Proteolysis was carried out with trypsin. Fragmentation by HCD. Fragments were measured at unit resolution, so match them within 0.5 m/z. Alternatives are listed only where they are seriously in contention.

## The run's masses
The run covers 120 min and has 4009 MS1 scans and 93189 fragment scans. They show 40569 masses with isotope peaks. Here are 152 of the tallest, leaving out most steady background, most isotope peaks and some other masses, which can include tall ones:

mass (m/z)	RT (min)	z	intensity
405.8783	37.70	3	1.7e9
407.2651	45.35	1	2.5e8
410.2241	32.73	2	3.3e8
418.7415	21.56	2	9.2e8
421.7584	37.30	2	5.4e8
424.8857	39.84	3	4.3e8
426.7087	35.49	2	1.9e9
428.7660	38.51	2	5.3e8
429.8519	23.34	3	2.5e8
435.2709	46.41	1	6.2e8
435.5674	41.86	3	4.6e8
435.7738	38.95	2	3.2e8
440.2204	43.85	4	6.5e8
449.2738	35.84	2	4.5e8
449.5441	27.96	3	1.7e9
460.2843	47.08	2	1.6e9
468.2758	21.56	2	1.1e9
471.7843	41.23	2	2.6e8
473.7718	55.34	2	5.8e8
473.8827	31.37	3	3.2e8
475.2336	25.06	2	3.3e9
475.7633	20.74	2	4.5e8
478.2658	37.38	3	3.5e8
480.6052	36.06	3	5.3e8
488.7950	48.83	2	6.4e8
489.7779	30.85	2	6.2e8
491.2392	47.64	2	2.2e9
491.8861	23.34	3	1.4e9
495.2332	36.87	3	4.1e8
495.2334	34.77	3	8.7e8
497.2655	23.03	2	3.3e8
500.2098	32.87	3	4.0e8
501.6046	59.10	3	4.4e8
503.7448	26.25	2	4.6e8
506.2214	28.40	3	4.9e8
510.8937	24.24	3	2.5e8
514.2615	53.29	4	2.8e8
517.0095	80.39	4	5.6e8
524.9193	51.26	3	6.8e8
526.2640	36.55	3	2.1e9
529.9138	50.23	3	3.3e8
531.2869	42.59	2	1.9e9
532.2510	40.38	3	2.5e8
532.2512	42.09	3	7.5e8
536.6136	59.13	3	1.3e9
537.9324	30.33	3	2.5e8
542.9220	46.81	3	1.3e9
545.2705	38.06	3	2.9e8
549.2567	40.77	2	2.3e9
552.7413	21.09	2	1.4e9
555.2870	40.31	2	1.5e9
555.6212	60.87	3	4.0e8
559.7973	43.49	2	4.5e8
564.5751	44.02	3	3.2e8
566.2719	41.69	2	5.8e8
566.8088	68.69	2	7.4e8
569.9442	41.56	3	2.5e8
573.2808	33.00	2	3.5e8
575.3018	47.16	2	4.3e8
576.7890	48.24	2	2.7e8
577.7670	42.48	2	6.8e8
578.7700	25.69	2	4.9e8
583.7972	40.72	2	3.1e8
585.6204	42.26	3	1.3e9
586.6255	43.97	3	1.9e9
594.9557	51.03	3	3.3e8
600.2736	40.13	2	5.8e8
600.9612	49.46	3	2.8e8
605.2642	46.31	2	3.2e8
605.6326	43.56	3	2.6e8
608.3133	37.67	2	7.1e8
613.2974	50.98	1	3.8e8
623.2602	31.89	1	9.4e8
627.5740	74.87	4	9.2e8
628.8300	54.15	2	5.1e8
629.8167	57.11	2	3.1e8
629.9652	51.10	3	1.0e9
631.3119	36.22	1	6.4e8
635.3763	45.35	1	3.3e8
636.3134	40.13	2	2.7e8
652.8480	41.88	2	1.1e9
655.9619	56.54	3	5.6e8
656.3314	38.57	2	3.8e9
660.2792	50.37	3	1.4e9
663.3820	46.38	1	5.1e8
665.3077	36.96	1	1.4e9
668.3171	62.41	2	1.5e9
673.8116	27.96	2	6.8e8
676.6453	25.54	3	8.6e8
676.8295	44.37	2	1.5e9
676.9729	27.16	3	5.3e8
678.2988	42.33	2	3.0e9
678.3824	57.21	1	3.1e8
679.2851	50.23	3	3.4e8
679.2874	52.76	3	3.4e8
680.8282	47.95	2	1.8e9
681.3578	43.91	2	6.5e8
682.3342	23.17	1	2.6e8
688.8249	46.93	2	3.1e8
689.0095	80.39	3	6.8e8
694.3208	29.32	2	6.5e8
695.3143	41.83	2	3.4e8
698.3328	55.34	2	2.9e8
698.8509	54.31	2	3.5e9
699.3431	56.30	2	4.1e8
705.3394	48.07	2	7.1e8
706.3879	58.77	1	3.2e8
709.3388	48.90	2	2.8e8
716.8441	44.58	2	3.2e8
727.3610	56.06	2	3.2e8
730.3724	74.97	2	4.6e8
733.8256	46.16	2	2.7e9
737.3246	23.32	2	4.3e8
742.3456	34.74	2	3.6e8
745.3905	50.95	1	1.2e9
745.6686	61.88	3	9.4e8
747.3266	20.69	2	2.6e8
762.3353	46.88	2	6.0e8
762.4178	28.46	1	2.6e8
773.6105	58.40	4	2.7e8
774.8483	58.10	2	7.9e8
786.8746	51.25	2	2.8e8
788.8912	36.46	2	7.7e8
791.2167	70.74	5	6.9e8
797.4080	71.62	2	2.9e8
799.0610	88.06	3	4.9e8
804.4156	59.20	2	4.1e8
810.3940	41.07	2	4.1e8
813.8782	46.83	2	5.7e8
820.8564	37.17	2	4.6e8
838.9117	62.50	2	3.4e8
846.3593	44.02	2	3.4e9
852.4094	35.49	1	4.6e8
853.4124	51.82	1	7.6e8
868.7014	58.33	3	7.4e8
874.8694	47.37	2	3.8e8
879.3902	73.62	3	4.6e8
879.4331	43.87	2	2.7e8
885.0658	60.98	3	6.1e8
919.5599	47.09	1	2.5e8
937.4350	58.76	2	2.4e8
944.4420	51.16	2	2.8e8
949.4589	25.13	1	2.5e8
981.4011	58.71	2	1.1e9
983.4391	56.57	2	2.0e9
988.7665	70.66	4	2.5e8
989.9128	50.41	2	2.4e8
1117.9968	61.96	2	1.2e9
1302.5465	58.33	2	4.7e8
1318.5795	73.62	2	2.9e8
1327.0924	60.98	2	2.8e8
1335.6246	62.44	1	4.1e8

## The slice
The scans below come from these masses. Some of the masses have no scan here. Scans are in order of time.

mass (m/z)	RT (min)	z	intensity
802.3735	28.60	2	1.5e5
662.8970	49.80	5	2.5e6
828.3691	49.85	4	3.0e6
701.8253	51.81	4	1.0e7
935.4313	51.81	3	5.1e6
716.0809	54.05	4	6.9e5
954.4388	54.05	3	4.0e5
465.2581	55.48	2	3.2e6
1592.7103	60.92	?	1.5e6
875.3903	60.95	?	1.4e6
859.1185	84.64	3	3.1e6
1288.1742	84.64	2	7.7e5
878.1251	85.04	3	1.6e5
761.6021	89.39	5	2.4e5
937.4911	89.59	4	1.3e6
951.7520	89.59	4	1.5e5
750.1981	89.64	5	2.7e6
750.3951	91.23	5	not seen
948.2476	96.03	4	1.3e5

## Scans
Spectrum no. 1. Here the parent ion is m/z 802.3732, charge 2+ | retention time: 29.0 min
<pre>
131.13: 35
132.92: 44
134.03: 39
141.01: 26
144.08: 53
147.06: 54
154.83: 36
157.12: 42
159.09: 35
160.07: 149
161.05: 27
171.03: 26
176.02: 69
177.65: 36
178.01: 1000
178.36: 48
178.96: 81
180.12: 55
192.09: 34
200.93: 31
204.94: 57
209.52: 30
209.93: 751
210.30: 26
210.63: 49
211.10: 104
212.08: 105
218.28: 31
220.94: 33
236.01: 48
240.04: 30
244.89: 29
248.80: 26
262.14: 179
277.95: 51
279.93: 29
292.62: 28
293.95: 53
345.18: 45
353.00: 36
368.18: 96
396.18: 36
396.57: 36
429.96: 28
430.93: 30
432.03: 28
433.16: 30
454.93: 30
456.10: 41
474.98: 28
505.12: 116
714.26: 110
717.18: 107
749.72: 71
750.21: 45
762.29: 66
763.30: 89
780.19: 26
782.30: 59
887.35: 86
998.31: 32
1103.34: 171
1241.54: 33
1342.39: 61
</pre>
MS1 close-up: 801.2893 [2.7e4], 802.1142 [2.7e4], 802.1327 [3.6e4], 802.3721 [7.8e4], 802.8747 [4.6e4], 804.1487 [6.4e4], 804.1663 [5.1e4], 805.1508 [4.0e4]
Annotation:
y2 +SR 262.14
y5 +GAD 505.12
y11 1103.34
b14 1342.39
y10-H2O 998.31
a3 345.18
y7 or b7 717.18
y9 or b9 887.35
Peptide matches:
1. [Carbamidomethyl]-AIMGASEGLPDGADSR	35%

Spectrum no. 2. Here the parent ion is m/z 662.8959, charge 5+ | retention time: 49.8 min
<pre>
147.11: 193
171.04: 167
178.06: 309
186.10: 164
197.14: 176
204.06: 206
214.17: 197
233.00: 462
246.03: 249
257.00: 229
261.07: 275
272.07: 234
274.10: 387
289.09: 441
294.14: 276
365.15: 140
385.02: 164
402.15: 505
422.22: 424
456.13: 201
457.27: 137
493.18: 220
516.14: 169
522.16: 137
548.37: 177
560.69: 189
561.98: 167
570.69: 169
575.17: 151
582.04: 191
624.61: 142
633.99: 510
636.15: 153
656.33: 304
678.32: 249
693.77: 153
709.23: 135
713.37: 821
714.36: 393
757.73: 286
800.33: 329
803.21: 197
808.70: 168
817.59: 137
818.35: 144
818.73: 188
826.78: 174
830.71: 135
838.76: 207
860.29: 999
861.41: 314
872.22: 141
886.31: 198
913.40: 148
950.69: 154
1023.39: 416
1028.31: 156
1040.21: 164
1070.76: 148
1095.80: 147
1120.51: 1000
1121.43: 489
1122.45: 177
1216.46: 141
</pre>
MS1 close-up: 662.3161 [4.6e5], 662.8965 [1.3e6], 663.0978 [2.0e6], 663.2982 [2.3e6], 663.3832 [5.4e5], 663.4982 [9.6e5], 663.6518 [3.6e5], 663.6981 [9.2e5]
Annotation:
y1 +K 147.11
y2 +F 294.14
y3 +A 365.15
y4 +G 422.22
y5 +A 493.18
y6 +Y 656.33
y7 +G 713.37
y8 +F 860.29
y9 +Y 1023.39
y10 +P 1120.51
y12++ +HE 693.77
b2 +LC[Carbamidomethyl] 274.10
b3 +Q 402.15
b7 803.21
b14+++ 522.16
b19++ 1095.80
b8-H2O 913.40
a2 246.03
y7 isotope 714.36
y8 isotope 861.41
y10 isotope 1121.43
Peptide matches:
1. LC[Carbamidomethyl]QLC[Carbamidomethyl]AGKGTDKC[Carbamidomethyl]AC[Carbamidomethyl]SNHEPYFGYAGAFK	99%

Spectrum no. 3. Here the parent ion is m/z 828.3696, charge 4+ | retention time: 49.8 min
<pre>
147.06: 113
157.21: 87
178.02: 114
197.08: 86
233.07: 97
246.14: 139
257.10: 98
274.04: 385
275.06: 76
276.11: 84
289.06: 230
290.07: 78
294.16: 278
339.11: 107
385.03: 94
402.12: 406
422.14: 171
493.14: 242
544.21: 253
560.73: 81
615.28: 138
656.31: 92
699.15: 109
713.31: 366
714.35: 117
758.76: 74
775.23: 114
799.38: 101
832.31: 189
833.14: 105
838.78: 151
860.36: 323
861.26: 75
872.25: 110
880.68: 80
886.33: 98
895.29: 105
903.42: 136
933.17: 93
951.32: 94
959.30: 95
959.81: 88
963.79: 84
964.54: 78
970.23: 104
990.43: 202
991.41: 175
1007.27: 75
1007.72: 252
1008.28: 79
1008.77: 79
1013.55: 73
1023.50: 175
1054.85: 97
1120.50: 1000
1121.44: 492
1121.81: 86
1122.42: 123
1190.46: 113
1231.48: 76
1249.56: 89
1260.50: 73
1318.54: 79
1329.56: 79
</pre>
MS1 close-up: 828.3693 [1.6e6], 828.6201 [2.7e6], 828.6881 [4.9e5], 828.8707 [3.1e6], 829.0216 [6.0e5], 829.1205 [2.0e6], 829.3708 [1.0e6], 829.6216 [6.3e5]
The same neutral mass as scan 2, in a different charge state and at about the same time. The peaks in common include that scan's y2, y4, y5, y6, y7, y8, y9 and y10.
Annotation:
y1 +K 147.06
y2 +F 294.16
y4 +GA 422.14
y5 +A 493.14
y6 +Y 656.31
y7 +G 713.31
y8 +F 860.36
y9 +Y 1023.50
y10 +P 1120.50
y10++ 560.73
y11 +E 1249.56
y21++ 1190.46
y24++ +AGK 1318.54
b2 +LC[Carbamidomethyl] 274.04
b3 +Q 402.12
y2-H2O 276.11
y11-H2O 1231.48
b3-NH3 385.03
a2 246.14
a8 903.42
y20+++ or a7 775.23
y7 isotope 714.35
y8 isotope 861.26
y10 isotope 1121.44
Peptide matches:
1. LC[Carbamidomethyl]QLC[Carbamidomethyl]AGKGTDKC[Carbamidomethyl]AC[Carbamidomethyl]SNHEPYFGYAGAFK	99%

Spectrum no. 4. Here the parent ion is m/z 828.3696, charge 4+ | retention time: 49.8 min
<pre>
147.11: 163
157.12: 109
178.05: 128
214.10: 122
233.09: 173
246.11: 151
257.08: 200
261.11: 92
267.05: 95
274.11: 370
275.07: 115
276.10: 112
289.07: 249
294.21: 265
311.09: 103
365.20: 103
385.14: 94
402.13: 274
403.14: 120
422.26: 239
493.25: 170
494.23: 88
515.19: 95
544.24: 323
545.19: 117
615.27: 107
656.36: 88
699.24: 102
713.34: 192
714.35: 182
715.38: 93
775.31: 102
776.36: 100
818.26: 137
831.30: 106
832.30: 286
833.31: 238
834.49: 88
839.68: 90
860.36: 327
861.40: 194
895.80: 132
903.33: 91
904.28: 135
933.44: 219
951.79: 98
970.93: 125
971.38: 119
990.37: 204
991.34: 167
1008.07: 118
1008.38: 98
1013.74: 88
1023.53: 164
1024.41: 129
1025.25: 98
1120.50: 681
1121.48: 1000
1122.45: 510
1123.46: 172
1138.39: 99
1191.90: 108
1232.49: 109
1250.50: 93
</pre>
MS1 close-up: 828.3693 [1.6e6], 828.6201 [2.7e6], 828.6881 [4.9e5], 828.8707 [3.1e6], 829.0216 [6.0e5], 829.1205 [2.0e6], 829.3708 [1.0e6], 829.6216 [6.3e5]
Same precursor as scan 3 and at about the same time. Recurring here: scan 3's y2, y4, y5, y6, y7, y8, y9 and y10.
Annotation:
y1 +K 147.11
y2 +F 294.21
y3 +A 365.20
y4 +G 422.26
y5 +A 493.25
y6 +Y 656.36
y7 +G 713.34
y8 +F 860.36
y9 +Y 1023.53
y10 +P 1120.50
y17++ 990.37
b2 +LC[Carbamidomethyl] 274.11
b3 +Q 402.13
b4 +L 515.19
b3-NH3 385.14
a2 246.11
a7 or y20+++ 775.31
y8 isotope 861.40
y9 isotope 1024.41
Peptide matches:
1. LC[Carbamidomethyl]QLC[Carbamidomethyl]AGKGTDKC[Carbamidomethyl]AC[Carbamidomethyl]SNHEPYFGYAGAFK	99%

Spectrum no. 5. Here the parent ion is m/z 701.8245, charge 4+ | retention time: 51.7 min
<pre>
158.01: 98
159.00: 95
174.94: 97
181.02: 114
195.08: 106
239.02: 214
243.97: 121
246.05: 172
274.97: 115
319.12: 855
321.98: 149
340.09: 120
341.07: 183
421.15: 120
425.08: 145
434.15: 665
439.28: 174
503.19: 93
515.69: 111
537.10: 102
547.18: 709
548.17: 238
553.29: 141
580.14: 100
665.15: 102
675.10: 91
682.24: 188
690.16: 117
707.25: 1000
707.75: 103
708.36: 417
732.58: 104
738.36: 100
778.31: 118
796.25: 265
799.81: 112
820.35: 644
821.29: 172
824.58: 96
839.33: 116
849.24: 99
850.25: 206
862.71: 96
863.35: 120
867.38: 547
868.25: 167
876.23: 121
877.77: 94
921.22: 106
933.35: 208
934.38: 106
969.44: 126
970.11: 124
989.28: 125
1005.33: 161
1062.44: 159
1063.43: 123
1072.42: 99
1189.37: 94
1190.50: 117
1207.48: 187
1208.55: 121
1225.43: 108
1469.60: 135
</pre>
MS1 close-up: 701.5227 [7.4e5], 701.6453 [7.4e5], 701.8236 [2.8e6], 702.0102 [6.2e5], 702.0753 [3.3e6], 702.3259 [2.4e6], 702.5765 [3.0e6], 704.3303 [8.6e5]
Annotation:
y1 +R 174.94
y3 +GS 319.12
y4 +D 434.15
y5 +L 547.18
y6 +C[Carbamidomethyl] 707.25
y7 +L 820.35
y8 +L 933.35
y9 +E 1062.44
y10 +Y 1225.43
y12 +DE 1469.60
y13++ +K 799.81
y15++ +DQ 921.22
y16++ +P 969.44
y17++ +A 1005.33
b2 +HT 239.02
b3 +T 340.09
b4 +V 439.28
b5 +N 553.29
b6 +E 682.24
b7 +N 796.25
b8 +A 867.38
b11 +PDQ 1207.48
y1-NH3 158.01
b4-H2O 421.15
b7-H2O 778.31
b8-H2O 849.24
b11-NH3 1190.50
a8 839.33
y5 isotope 548.17
y7 isotope 821.29
b8 isotope 868.25
y8 isotope 934.38
y9 isotope 1063.43
Peptide matches:
1. HTTVNENAPDQKDEYELLC[Carbamidomethyl]LDGSR	99%

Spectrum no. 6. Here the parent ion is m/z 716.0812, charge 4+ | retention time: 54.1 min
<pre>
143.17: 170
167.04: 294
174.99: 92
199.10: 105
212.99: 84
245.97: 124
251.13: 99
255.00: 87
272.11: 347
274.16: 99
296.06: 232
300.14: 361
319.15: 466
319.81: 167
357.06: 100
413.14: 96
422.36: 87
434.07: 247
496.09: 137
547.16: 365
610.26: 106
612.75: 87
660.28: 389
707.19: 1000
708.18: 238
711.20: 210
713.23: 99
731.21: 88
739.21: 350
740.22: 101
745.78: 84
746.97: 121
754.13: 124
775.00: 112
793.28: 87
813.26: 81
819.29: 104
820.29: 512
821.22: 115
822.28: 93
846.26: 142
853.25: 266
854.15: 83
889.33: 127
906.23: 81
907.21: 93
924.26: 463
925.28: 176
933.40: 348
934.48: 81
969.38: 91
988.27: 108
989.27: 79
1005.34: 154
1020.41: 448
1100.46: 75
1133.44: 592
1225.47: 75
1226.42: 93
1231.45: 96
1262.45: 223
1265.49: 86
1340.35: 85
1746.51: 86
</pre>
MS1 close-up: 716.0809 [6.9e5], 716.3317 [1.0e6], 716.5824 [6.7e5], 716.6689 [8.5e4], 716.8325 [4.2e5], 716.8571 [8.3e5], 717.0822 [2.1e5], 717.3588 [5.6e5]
Against scan 5, this peptide measures about 57.03 Da heavier. Shared peaks include that scan's y4, y5, y6, y7, y8, y10, y16++ and y17++. Moved by the same mass: that scan's b2 to 296.06, b4 to 496.09, b5 to 610.26, b6 to 739.21, b7 to 853.25.
Annotation:
y1 +R 174.99
y3 +GS 319.15
y4 +D 434.07
y5 +L 547.16
y5++ 274.16
y6 +C[Carbamidomethyl] 707.19
y7 +L 820.29
y8 +L 933.40
y10 +YE 1225.47
y16++ 969.38
y17++ +A 1005.34
b2 +H[Carbamidomethyl]T 296.06
b3++ +T 199.10
b4 +V 496.09
b5 +N 610.26
b6 +E 739.21
b7 +N 853.25
b8 +A 924.26
b13++ 754.13
b14++ +E 819.29
b8-H2O 906.23
b8-NH3 907.21
a1 167.04
a6 711.20
y6 isotope 708.18
b6 isotope 740.22
y7 isotope 821.22
b7 isotope 854.15
b8 isotope 925.28
y8 isotope 934.48
Peptide matches:
1. H[Carbamidomethyl]TTVNENAPDQKDEYELLC[Carbamidomethyl]LDGSR	55%
2. [Carbamidomethyl]-HTTVNENAPDQKDEYELLC[Carbamidomethyl]LDGSR	30%

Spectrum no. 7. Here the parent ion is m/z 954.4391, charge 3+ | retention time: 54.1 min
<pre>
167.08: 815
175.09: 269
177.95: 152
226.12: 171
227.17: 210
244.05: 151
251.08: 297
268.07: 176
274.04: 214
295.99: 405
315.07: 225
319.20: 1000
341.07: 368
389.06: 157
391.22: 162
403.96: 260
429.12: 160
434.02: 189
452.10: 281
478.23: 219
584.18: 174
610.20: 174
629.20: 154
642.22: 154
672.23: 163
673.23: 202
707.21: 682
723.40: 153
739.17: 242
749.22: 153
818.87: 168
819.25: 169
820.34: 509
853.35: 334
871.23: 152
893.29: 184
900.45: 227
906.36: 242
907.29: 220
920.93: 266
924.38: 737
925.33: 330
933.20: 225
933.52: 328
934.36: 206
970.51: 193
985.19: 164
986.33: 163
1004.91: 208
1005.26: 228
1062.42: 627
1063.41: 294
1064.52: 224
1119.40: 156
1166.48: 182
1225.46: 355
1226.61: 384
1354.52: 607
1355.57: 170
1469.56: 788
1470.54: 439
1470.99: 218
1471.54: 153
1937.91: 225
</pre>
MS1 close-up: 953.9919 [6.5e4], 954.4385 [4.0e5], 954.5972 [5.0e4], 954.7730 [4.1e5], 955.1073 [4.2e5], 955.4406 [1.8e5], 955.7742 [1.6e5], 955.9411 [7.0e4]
Annotation: nothing assigned
Peptide matches: unassigned

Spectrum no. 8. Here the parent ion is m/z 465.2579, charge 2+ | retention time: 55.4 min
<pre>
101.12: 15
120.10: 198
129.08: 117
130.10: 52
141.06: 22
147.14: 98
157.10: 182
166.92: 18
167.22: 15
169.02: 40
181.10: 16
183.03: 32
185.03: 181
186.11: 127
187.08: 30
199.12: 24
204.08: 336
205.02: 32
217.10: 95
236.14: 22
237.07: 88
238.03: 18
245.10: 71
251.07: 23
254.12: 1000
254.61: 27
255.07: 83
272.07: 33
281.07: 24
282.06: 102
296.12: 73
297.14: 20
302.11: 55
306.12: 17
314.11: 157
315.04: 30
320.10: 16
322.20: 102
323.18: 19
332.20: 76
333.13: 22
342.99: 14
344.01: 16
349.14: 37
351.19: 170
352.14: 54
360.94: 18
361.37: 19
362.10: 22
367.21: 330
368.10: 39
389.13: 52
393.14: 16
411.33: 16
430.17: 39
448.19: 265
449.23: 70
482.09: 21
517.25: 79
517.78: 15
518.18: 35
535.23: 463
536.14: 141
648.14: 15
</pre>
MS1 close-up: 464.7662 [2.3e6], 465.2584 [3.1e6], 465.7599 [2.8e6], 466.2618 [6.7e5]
Annotation:
y1 +K 147.14
y2 +G 204.08
y3 +F 351.19
y4 +P 448.19
y5 +S 535.23
b2 +AN[Ammonia-loss] 169.02
b3 +L 282.06
y1-H2O 129.08
y5-H2O 517.25
a2 141.06
a3 254.12
a4 367.21
imm F 120.10
y3 isotope 352.14
y4 isotope 449.23
y5 isotope 536.14
Peptide matches:
1. AN[Ammonia-loss]LLSPFGK	60%

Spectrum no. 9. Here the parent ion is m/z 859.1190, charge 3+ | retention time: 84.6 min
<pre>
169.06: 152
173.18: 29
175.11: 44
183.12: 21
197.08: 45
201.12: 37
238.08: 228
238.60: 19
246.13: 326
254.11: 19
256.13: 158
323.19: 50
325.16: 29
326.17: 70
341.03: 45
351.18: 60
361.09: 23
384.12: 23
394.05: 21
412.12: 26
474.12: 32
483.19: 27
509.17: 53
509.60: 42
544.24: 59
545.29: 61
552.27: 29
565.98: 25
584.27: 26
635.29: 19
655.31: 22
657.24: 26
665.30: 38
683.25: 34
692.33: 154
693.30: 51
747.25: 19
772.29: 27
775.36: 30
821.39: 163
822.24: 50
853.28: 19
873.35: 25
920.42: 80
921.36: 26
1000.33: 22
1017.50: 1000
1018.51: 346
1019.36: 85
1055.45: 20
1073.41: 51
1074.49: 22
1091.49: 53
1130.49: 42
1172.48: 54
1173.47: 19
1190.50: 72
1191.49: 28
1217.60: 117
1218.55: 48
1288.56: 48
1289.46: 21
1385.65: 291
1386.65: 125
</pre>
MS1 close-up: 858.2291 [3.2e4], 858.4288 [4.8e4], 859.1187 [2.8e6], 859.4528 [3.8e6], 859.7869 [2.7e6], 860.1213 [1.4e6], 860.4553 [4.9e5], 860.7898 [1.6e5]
Annotation:
y1 +R 175.11
y2 +A 246.13
y3 +D 361.09
y4 +I 474.12
y4++ 238.08
y5 +A 545.29
y6 +F 692.33
y7 +E 821.39
y8 +V 920.42
y9 +P 1017.50
y10 +L 1130.49
y11 +S 1217.60
y12 +A 1288.56
y13 +P 1385.65
b2 +VT 201.12
b8 683.25
b12 1091.49
b13 +V 1190.50
b2-H2O 183.12
b3-H2O 254.11
b7-H2O 552.27
b8-H2O 665.30
b12-H2O 1073.41
a2 173.18
a8 655.31
y7 isotope 822.24
y8 isotope 921.36
y9 isotope 1018.51
b12-H2O isotope 1074.49
b13 isotope 1191.49
y11 isotope 1218.55
y12 isotope 1289.46
y13 isotope 1386.65
Peptide matches:
1. VTASGPGLSTYGVPASLPVEFAIDAR	99%

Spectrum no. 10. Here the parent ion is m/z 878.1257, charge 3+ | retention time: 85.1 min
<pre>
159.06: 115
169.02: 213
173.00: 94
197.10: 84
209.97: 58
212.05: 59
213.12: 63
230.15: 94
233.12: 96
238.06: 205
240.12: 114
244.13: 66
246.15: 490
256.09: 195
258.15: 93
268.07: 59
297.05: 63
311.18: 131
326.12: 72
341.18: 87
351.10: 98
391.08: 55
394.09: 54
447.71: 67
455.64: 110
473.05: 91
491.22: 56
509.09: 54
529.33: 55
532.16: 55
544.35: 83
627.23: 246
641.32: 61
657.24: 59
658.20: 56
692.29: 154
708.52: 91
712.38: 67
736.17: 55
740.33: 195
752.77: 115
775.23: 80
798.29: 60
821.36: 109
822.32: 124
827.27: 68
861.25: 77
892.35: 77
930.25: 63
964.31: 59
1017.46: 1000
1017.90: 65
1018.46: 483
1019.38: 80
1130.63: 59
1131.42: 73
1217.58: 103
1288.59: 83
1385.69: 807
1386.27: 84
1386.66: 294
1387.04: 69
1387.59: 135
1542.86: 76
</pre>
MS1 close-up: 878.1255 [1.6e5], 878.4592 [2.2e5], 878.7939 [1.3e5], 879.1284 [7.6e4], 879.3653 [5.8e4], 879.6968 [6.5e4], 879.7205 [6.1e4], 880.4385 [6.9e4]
Compared with scan 9, this peptide measures about 57.02 Da heavier. Shared peaks include scan 9's y4++, y6, y7, y9, y10, y11, y12 and y13. Moved by the same mass: scan 9's b2 to 258.15, b8 to 740.33.
Annotation:
y2 +AR 246.15
y4++ +ID 238.06
y6 +FA 692.29
y7 +E 821.36
y9 +PV 1017.46
y10 +L 1130.63
y11 +S 1217.58
y12 +A 1288.59
y13 +P 1385.69
b2 +[Carbamidomethyl]-VT 258.15
b5 +ASG 473.05
b7 +PG 627.23
b8 +L 740.33
b9 +S 827.27
b15++ 708.52
b2-H2O 240.12
b3-H2O 311.18
a2 230.15
a8 712.38
Peptide matches:
1. [Carbamidomethyl]-VTASGPGLSTYGVPASLPVEFAIDAR	70%

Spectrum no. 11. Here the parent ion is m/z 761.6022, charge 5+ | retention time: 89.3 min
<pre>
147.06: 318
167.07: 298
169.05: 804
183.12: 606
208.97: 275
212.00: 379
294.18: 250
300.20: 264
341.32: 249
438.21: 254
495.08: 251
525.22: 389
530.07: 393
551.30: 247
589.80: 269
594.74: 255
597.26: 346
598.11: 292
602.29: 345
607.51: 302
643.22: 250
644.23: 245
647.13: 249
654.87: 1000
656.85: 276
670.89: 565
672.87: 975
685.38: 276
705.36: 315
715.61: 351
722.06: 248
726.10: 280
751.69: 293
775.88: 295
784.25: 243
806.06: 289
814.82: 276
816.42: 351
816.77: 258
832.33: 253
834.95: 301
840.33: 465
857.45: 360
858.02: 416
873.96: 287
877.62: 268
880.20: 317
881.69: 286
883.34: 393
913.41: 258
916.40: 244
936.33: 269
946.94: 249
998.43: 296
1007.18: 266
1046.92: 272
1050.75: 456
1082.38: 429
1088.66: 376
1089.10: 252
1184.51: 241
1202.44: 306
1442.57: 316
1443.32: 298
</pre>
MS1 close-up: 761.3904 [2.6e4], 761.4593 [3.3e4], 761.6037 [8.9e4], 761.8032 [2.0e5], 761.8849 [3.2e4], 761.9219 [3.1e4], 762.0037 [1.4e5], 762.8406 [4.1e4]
Annotation:
y1 +K 147.06
y5 602.29
y7 +HT 840.33
y13 1442.57
y13++ 722.06
y17++ 946.94
y19++ +LS 1046.92
b2 +AP 169.05
b12++ 670.89
b16++ 913.41
y6-H2O 685.38
Peptide matches:
1. APLPNLEALH[Carbamidomethyl]QVEIELSEHALTTDTAIHTDNLLK	10%
2. APLPNLEALHQVEIE[Carbamidomethyl]LSEHALTTDTAIHTDNLLK	10%
3. APLPNLEALHQVE[Carbamidomethyl]IELSEHALTTDTAIHTDNLLK	10%

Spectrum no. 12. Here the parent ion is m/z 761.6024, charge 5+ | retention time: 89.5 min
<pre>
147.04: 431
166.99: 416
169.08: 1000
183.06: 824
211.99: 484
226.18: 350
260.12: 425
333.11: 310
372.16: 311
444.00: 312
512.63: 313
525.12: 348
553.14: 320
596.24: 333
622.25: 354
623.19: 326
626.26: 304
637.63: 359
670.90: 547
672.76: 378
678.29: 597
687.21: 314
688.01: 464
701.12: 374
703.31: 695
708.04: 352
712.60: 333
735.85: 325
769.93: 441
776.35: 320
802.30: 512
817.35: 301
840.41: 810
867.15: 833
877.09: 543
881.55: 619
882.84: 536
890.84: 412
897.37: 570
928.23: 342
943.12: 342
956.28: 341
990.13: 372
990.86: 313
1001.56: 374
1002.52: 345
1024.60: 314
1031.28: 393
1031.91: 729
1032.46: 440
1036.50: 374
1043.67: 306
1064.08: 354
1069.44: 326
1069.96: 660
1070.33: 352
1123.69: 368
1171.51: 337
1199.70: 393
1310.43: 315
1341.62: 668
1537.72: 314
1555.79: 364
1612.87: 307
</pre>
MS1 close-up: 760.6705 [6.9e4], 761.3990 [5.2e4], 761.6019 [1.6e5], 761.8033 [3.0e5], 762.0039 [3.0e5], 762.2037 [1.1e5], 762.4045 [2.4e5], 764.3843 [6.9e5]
Annotation: nothing assigned
Peptide matches: no reliable match

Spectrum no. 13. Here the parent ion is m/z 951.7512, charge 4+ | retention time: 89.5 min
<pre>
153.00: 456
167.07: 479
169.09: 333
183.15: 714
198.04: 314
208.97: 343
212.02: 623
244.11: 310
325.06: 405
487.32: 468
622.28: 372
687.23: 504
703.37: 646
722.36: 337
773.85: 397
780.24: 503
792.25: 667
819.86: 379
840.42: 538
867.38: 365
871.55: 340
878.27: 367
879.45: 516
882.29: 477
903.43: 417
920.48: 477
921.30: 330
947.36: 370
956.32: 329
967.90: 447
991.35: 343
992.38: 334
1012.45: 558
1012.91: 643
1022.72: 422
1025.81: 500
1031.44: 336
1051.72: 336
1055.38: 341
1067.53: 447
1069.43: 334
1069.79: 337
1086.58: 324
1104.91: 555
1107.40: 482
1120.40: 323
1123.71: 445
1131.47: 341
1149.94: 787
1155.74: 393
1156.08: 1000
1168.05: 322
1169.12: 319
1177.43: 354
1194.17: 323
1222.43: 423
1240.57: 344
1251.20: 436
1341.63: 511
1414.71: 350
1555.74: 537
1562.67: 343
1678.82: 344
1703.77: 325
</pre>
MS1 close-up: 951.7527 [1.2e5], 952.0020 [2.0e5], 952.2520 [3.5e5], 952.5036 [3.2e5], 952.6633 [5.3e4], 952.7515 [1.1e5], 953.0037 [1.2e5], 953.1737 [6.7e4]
Annotation: nothing assigned
Peptide matches: unassigned

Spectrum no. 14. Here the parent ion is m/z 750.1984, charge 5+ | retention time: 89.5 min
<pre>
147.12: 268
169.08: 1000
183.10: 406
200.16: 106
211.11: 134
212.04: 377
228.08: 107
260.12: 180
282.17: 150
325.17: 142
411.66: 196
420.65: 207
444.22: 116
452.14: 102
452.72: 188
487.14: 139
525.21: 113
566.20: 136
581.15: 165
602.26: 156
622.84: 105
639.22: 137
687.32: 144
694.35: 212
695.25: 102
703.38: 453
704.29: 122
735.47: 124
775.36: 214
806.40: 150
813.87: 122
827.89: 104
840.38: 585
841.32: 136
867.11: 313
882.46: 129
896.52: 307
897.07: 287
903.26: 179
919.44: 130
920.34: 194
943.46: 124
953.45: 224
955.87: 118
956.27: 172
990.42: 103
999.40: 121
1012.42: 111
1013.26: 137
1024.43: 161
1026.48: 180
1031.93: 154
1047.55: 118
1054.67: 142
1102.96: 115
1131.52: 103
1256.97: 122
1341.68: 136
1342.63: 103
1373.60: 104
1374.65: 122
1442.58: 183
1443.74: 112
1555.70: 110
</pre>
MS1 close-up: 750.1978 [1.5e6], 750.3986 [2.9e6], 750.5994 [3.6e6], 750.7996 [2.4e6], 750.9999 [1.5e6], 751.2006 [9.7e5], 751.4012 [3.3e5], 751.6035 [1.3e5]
Annotation:
y1 +K 147.12
y2 +L 260.12
y4 +NL 487.14
y5 +D 602.26
y6 +T 703.38
y7 +H 840.38
y7++ 420.65
y8 +I 953.45
y9 +A 1024.43
y12 +TDT 1341.68
y13 +T 1442.58
y14 +L 1555.70
y15++ +A 813.87
y16++ +H 882.46
y18++ +SE 990.42
b2 +AP 169.08
b3 +L 282.17
b7 735.47
b8 +A 806.40
b9 +L 919.44
b15++ 827.89
y6 isotope 704.29
y7 isotope 841.32
y12 isotope 1342.63
y13 isotope 1443.74
Peptide matches:
1. APLPNLEALHQVEIELSEHALTTDTAIHTDNLLK	99%

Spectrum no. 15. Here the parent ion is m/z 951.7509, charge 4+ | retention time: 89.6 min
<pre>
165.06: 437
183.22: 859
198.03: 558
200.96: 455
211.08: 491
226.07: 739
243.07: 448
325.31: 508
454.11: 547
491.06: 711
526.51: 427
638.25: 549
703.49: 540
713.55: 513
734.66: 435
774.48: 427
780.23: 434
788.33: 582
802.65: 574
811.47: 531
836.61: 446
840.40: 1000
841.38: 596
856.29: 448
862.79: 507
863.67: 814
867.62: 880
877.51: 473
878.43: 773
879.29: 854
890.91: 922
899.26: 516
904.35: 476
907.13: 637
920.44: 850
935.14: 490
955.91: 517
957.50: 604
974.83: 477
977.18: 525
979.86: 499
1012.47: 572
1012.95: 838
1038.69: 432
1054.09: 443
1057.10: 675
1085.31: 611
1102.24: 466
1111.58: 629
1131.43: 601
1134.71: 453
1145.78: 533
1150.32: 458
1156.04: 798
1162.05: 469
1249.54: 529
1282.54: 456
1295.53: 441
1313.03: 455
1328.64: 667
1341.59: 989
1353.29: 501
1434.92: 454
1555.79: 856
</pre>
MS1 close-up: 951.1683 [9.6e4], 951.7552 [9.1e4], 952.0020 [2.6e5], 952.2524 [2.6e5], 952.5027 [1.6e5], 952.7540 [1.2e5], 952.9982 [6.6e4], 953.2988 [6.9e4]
Annotation:
y6 703.49
y7 +H 840.40
y12 1341.59
y14 +LT 1555.79
y20++ 1111.58
y31+++ 1156.04
b2 +[Carbamidomethyl]-AP 226.07
a2 198.03
b23++ or y23++ 1282.54
y7 isotope 841.38
Peptide matches:
1. [Carbamidomethyl]-APLPNLEALHQVEIELSEHALTTDTAIHTDNLLK	25%

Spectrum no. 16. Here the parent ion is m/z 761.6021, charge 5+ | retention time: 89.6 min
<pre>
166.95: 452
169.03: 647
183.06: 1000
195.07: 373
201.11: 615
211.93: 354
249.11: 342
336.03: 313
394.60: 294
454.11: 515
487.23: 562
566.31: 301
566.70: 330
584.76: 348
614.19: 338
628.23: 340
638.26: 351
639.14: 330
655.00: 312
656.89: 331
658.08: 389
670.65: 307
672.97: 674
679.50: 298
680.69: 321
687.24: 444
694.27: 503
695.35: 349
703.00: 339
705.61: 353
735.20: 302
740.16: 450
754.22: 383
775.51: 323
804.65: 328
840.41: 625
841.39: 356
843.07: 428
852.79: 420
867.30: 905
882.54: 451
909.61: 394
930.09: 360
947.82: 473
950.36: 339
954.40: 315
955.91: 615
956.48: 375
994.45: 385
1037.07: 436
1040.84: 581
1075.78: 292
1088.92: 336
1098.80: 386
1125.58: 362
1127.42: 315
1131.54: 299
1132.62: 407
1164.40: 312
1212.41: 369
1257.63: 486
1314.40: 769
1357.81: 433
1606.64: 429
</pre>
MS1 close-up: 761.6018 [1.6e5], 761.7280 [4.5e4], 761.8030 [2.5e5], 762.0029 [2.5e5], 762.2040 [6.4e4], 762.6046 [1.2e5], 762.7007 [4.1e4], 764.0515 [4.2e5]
Annotation: nothing assigned
Peptide matches: no peptide assigned

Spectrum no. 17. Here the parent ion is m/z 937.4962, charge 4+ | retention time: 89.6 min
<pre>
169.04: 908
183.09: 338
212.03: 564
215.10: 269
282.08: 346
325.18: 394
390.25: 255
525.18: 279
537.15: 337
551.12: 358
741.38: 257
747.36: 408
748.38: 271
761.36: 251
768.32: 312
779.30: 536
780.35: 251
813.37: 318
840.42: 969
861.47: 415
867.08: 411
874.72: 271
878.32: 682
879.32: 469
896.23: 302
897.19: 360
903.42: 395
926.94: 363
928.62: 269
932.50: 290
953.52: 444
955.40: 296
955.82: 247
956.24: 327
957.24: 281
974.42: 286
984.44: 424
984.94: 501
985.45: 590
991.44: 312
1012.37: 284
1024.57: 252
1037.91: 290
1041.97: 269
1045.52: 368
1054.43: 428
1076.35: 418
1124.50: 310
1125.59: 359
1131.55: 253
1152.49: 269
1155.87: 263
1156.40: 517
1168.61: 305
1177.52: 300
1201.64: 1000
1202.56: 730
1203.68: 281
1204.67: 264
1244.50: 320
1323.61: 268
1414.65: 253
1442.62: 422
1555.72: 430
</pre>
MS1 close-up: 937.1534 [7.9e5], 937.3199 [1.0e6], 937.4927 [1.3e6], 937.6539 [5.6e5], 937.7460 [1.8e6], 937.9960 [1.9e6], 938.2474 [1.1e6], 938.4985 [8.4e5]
Same neutral mass as scan 14, in a different charge state and at about the same time. The peaks in common include scan 14's b2, b3, y7, y8, y9, y13 and y14.
Annotation:
y7 840.42
y8 +I 953.52
y9 +A 1024.57
y10 +T 1125.59
y13 +TTD 1442.62
y14 +L 1555.72
y20+++ 741.38
y21+++ +I 779.30
y25++ 1414.65
y31+++ 1155.87
b2 +AP 169.04
b3 +L 282.08
b24+++ 874.72
y12-H2O 1323.61
y19-H2O++ 1037.91
Peptide matches:
1. APLPNLEALHQVEIELSEHALTTDTAIHTDNLLK	90%

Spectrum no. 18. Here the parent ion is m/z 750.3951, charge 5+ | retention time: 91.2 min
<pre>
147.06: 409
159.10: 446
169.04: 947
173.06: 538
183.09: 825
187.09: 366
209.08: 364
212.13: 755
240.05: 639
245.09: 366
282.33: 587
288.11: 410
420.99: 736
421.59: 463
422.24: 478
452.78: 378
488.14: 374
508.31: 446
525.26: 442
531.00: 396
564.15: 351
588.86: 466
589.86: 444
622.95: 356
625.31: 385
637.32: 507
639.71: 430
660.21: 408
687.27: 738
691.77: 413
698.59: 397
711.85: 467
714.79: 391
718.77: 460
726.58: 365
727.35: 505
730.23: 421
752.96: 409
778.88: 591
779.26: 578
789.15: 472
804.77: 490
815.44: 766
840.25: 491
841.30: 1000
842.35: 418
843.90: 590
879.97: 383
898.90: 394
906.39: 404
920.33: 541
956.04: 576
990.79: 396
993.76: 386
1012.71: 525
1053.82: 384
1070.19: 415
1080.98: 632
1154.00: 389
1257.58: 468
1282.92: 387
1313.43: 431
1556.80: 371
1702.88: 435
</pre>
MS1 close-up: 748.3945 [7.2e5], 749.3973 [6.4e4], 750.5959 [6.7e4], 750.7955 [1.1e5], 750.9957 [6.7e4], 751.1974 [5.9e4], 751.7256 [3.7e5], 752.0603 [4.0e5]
Relative to scan 14, this peptide measures about 0.98 Da heavier. Shared peaks include that scan's b2, b3, y1 and y18++.
Annotation:
y1 +K 147.06
y4 +N[Deamidated]LL 488.14
y7 +HTD 841.30
y14 1556.80
y18++ 990.79
y23++ 1282.92
b2 +AP 169.04
b3 +L 282.33
y7 isotope 842.35
Peptide matches:
1. APLPNLEALHQVEIELSEHALTTDTAIHTDN[Deamidated]LLK	60%

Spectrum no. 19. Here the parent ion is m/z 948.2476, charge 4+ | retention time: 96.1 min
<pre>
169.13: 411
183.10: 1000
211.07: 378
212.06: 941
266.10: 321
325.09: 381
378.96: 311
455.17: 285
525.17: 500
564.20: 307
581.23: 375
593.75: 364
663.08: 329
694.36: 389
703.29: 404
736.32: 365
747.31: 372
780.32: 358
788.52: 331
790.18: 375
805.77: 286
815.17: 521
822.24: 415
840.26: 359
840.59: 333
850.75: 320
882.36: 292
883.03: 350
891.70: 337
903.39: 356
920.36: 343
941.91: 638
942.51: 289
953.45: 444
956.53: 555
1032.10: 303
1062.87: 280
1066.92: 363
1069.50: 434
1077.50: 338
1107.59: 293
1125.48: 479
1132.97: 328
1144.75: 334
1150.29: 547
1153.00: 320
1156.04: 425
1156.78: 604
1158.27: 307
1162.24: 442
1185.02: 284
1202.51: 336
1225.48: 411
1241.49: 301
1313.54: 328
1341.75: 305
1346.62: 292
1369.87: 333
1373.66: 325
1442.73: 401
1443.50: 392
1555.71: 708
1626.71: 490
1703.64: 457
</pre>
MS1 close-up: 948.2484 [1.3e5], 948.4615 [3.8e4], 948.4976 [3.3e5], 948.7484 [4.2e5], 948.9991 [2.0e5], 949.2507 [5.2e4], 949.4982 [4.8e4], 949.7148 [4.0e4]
Annotation: nothing assigned
Peptide matches: no confident match

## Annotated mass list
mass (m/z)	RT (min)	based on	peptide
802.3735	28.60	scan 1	[Carbamidomethyl]-AIMGASEGLPDGADSR (only a guess)
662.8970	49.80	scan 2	LC[Carbamidomethyl]QLC[Carbamidomethyl]AGKGTDKC[Carbamidomethyl]AC[Carbamidomethyl]SNHEPYFGYAGAFK
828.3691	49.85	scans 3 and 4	LC[Carbamidomethyl]QLC[Carbamidomethyl]AGKGTDKC[Carbamidomethyl]AC[Carbamidomethyl]SNHEPYFGYAGAFK
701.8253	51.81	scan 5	HTTVNENAPDQKDEYELLC[Carbamidomethyl]LDGSR
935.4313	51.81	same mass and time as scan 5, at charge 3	HTTVNENAPDQKDEYELLC[Carbamidomethyl]LDGSR
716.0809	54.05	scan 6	H[Carbamidomethyl]TTVNENAPDQKDEYELLC[Carbamidomethyl]LDGSR (site uncertain)
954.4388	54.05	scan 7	unknown
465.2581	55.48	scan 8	AN[Ammonia-loss]LLSPFGK (uncertain)
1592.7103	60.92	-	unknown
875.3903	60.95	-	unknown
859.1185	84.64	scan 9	VTASGPGLSTYGVPASLPVEFAIDAR
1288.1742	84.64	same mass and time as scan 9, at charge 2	VTASGPGLSTYGVPASLPVEFAIDAR
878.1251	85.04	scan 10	[Carbamidomethyl]-VTASGPGLSTYGVPASLPVEFAIDAR (uncertain)
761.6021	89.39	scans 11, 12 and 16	APLPNLEALH[Carbamidomethyl]QVEIELSEHALTTDTAIHTDNLLK (only a guess)
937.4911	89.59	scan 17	APLPNLEALHQVEIELSEHALTTDTAIHTDNLLK
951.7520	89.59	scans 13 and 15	[Carbamidomethyl]-APLPNLEALHQVEIELSEHALTTDTAIHTDNLLK (only a guess)
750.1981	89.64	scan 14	APLPNLEALHQVEIELSEHALTTDTAIHTDNLLK
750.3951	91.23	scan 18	APLPNLEALHQVEIELSEHALTTDTAIHTDN[Deamidated]LLK (uncertain)
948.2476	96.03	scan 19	unknown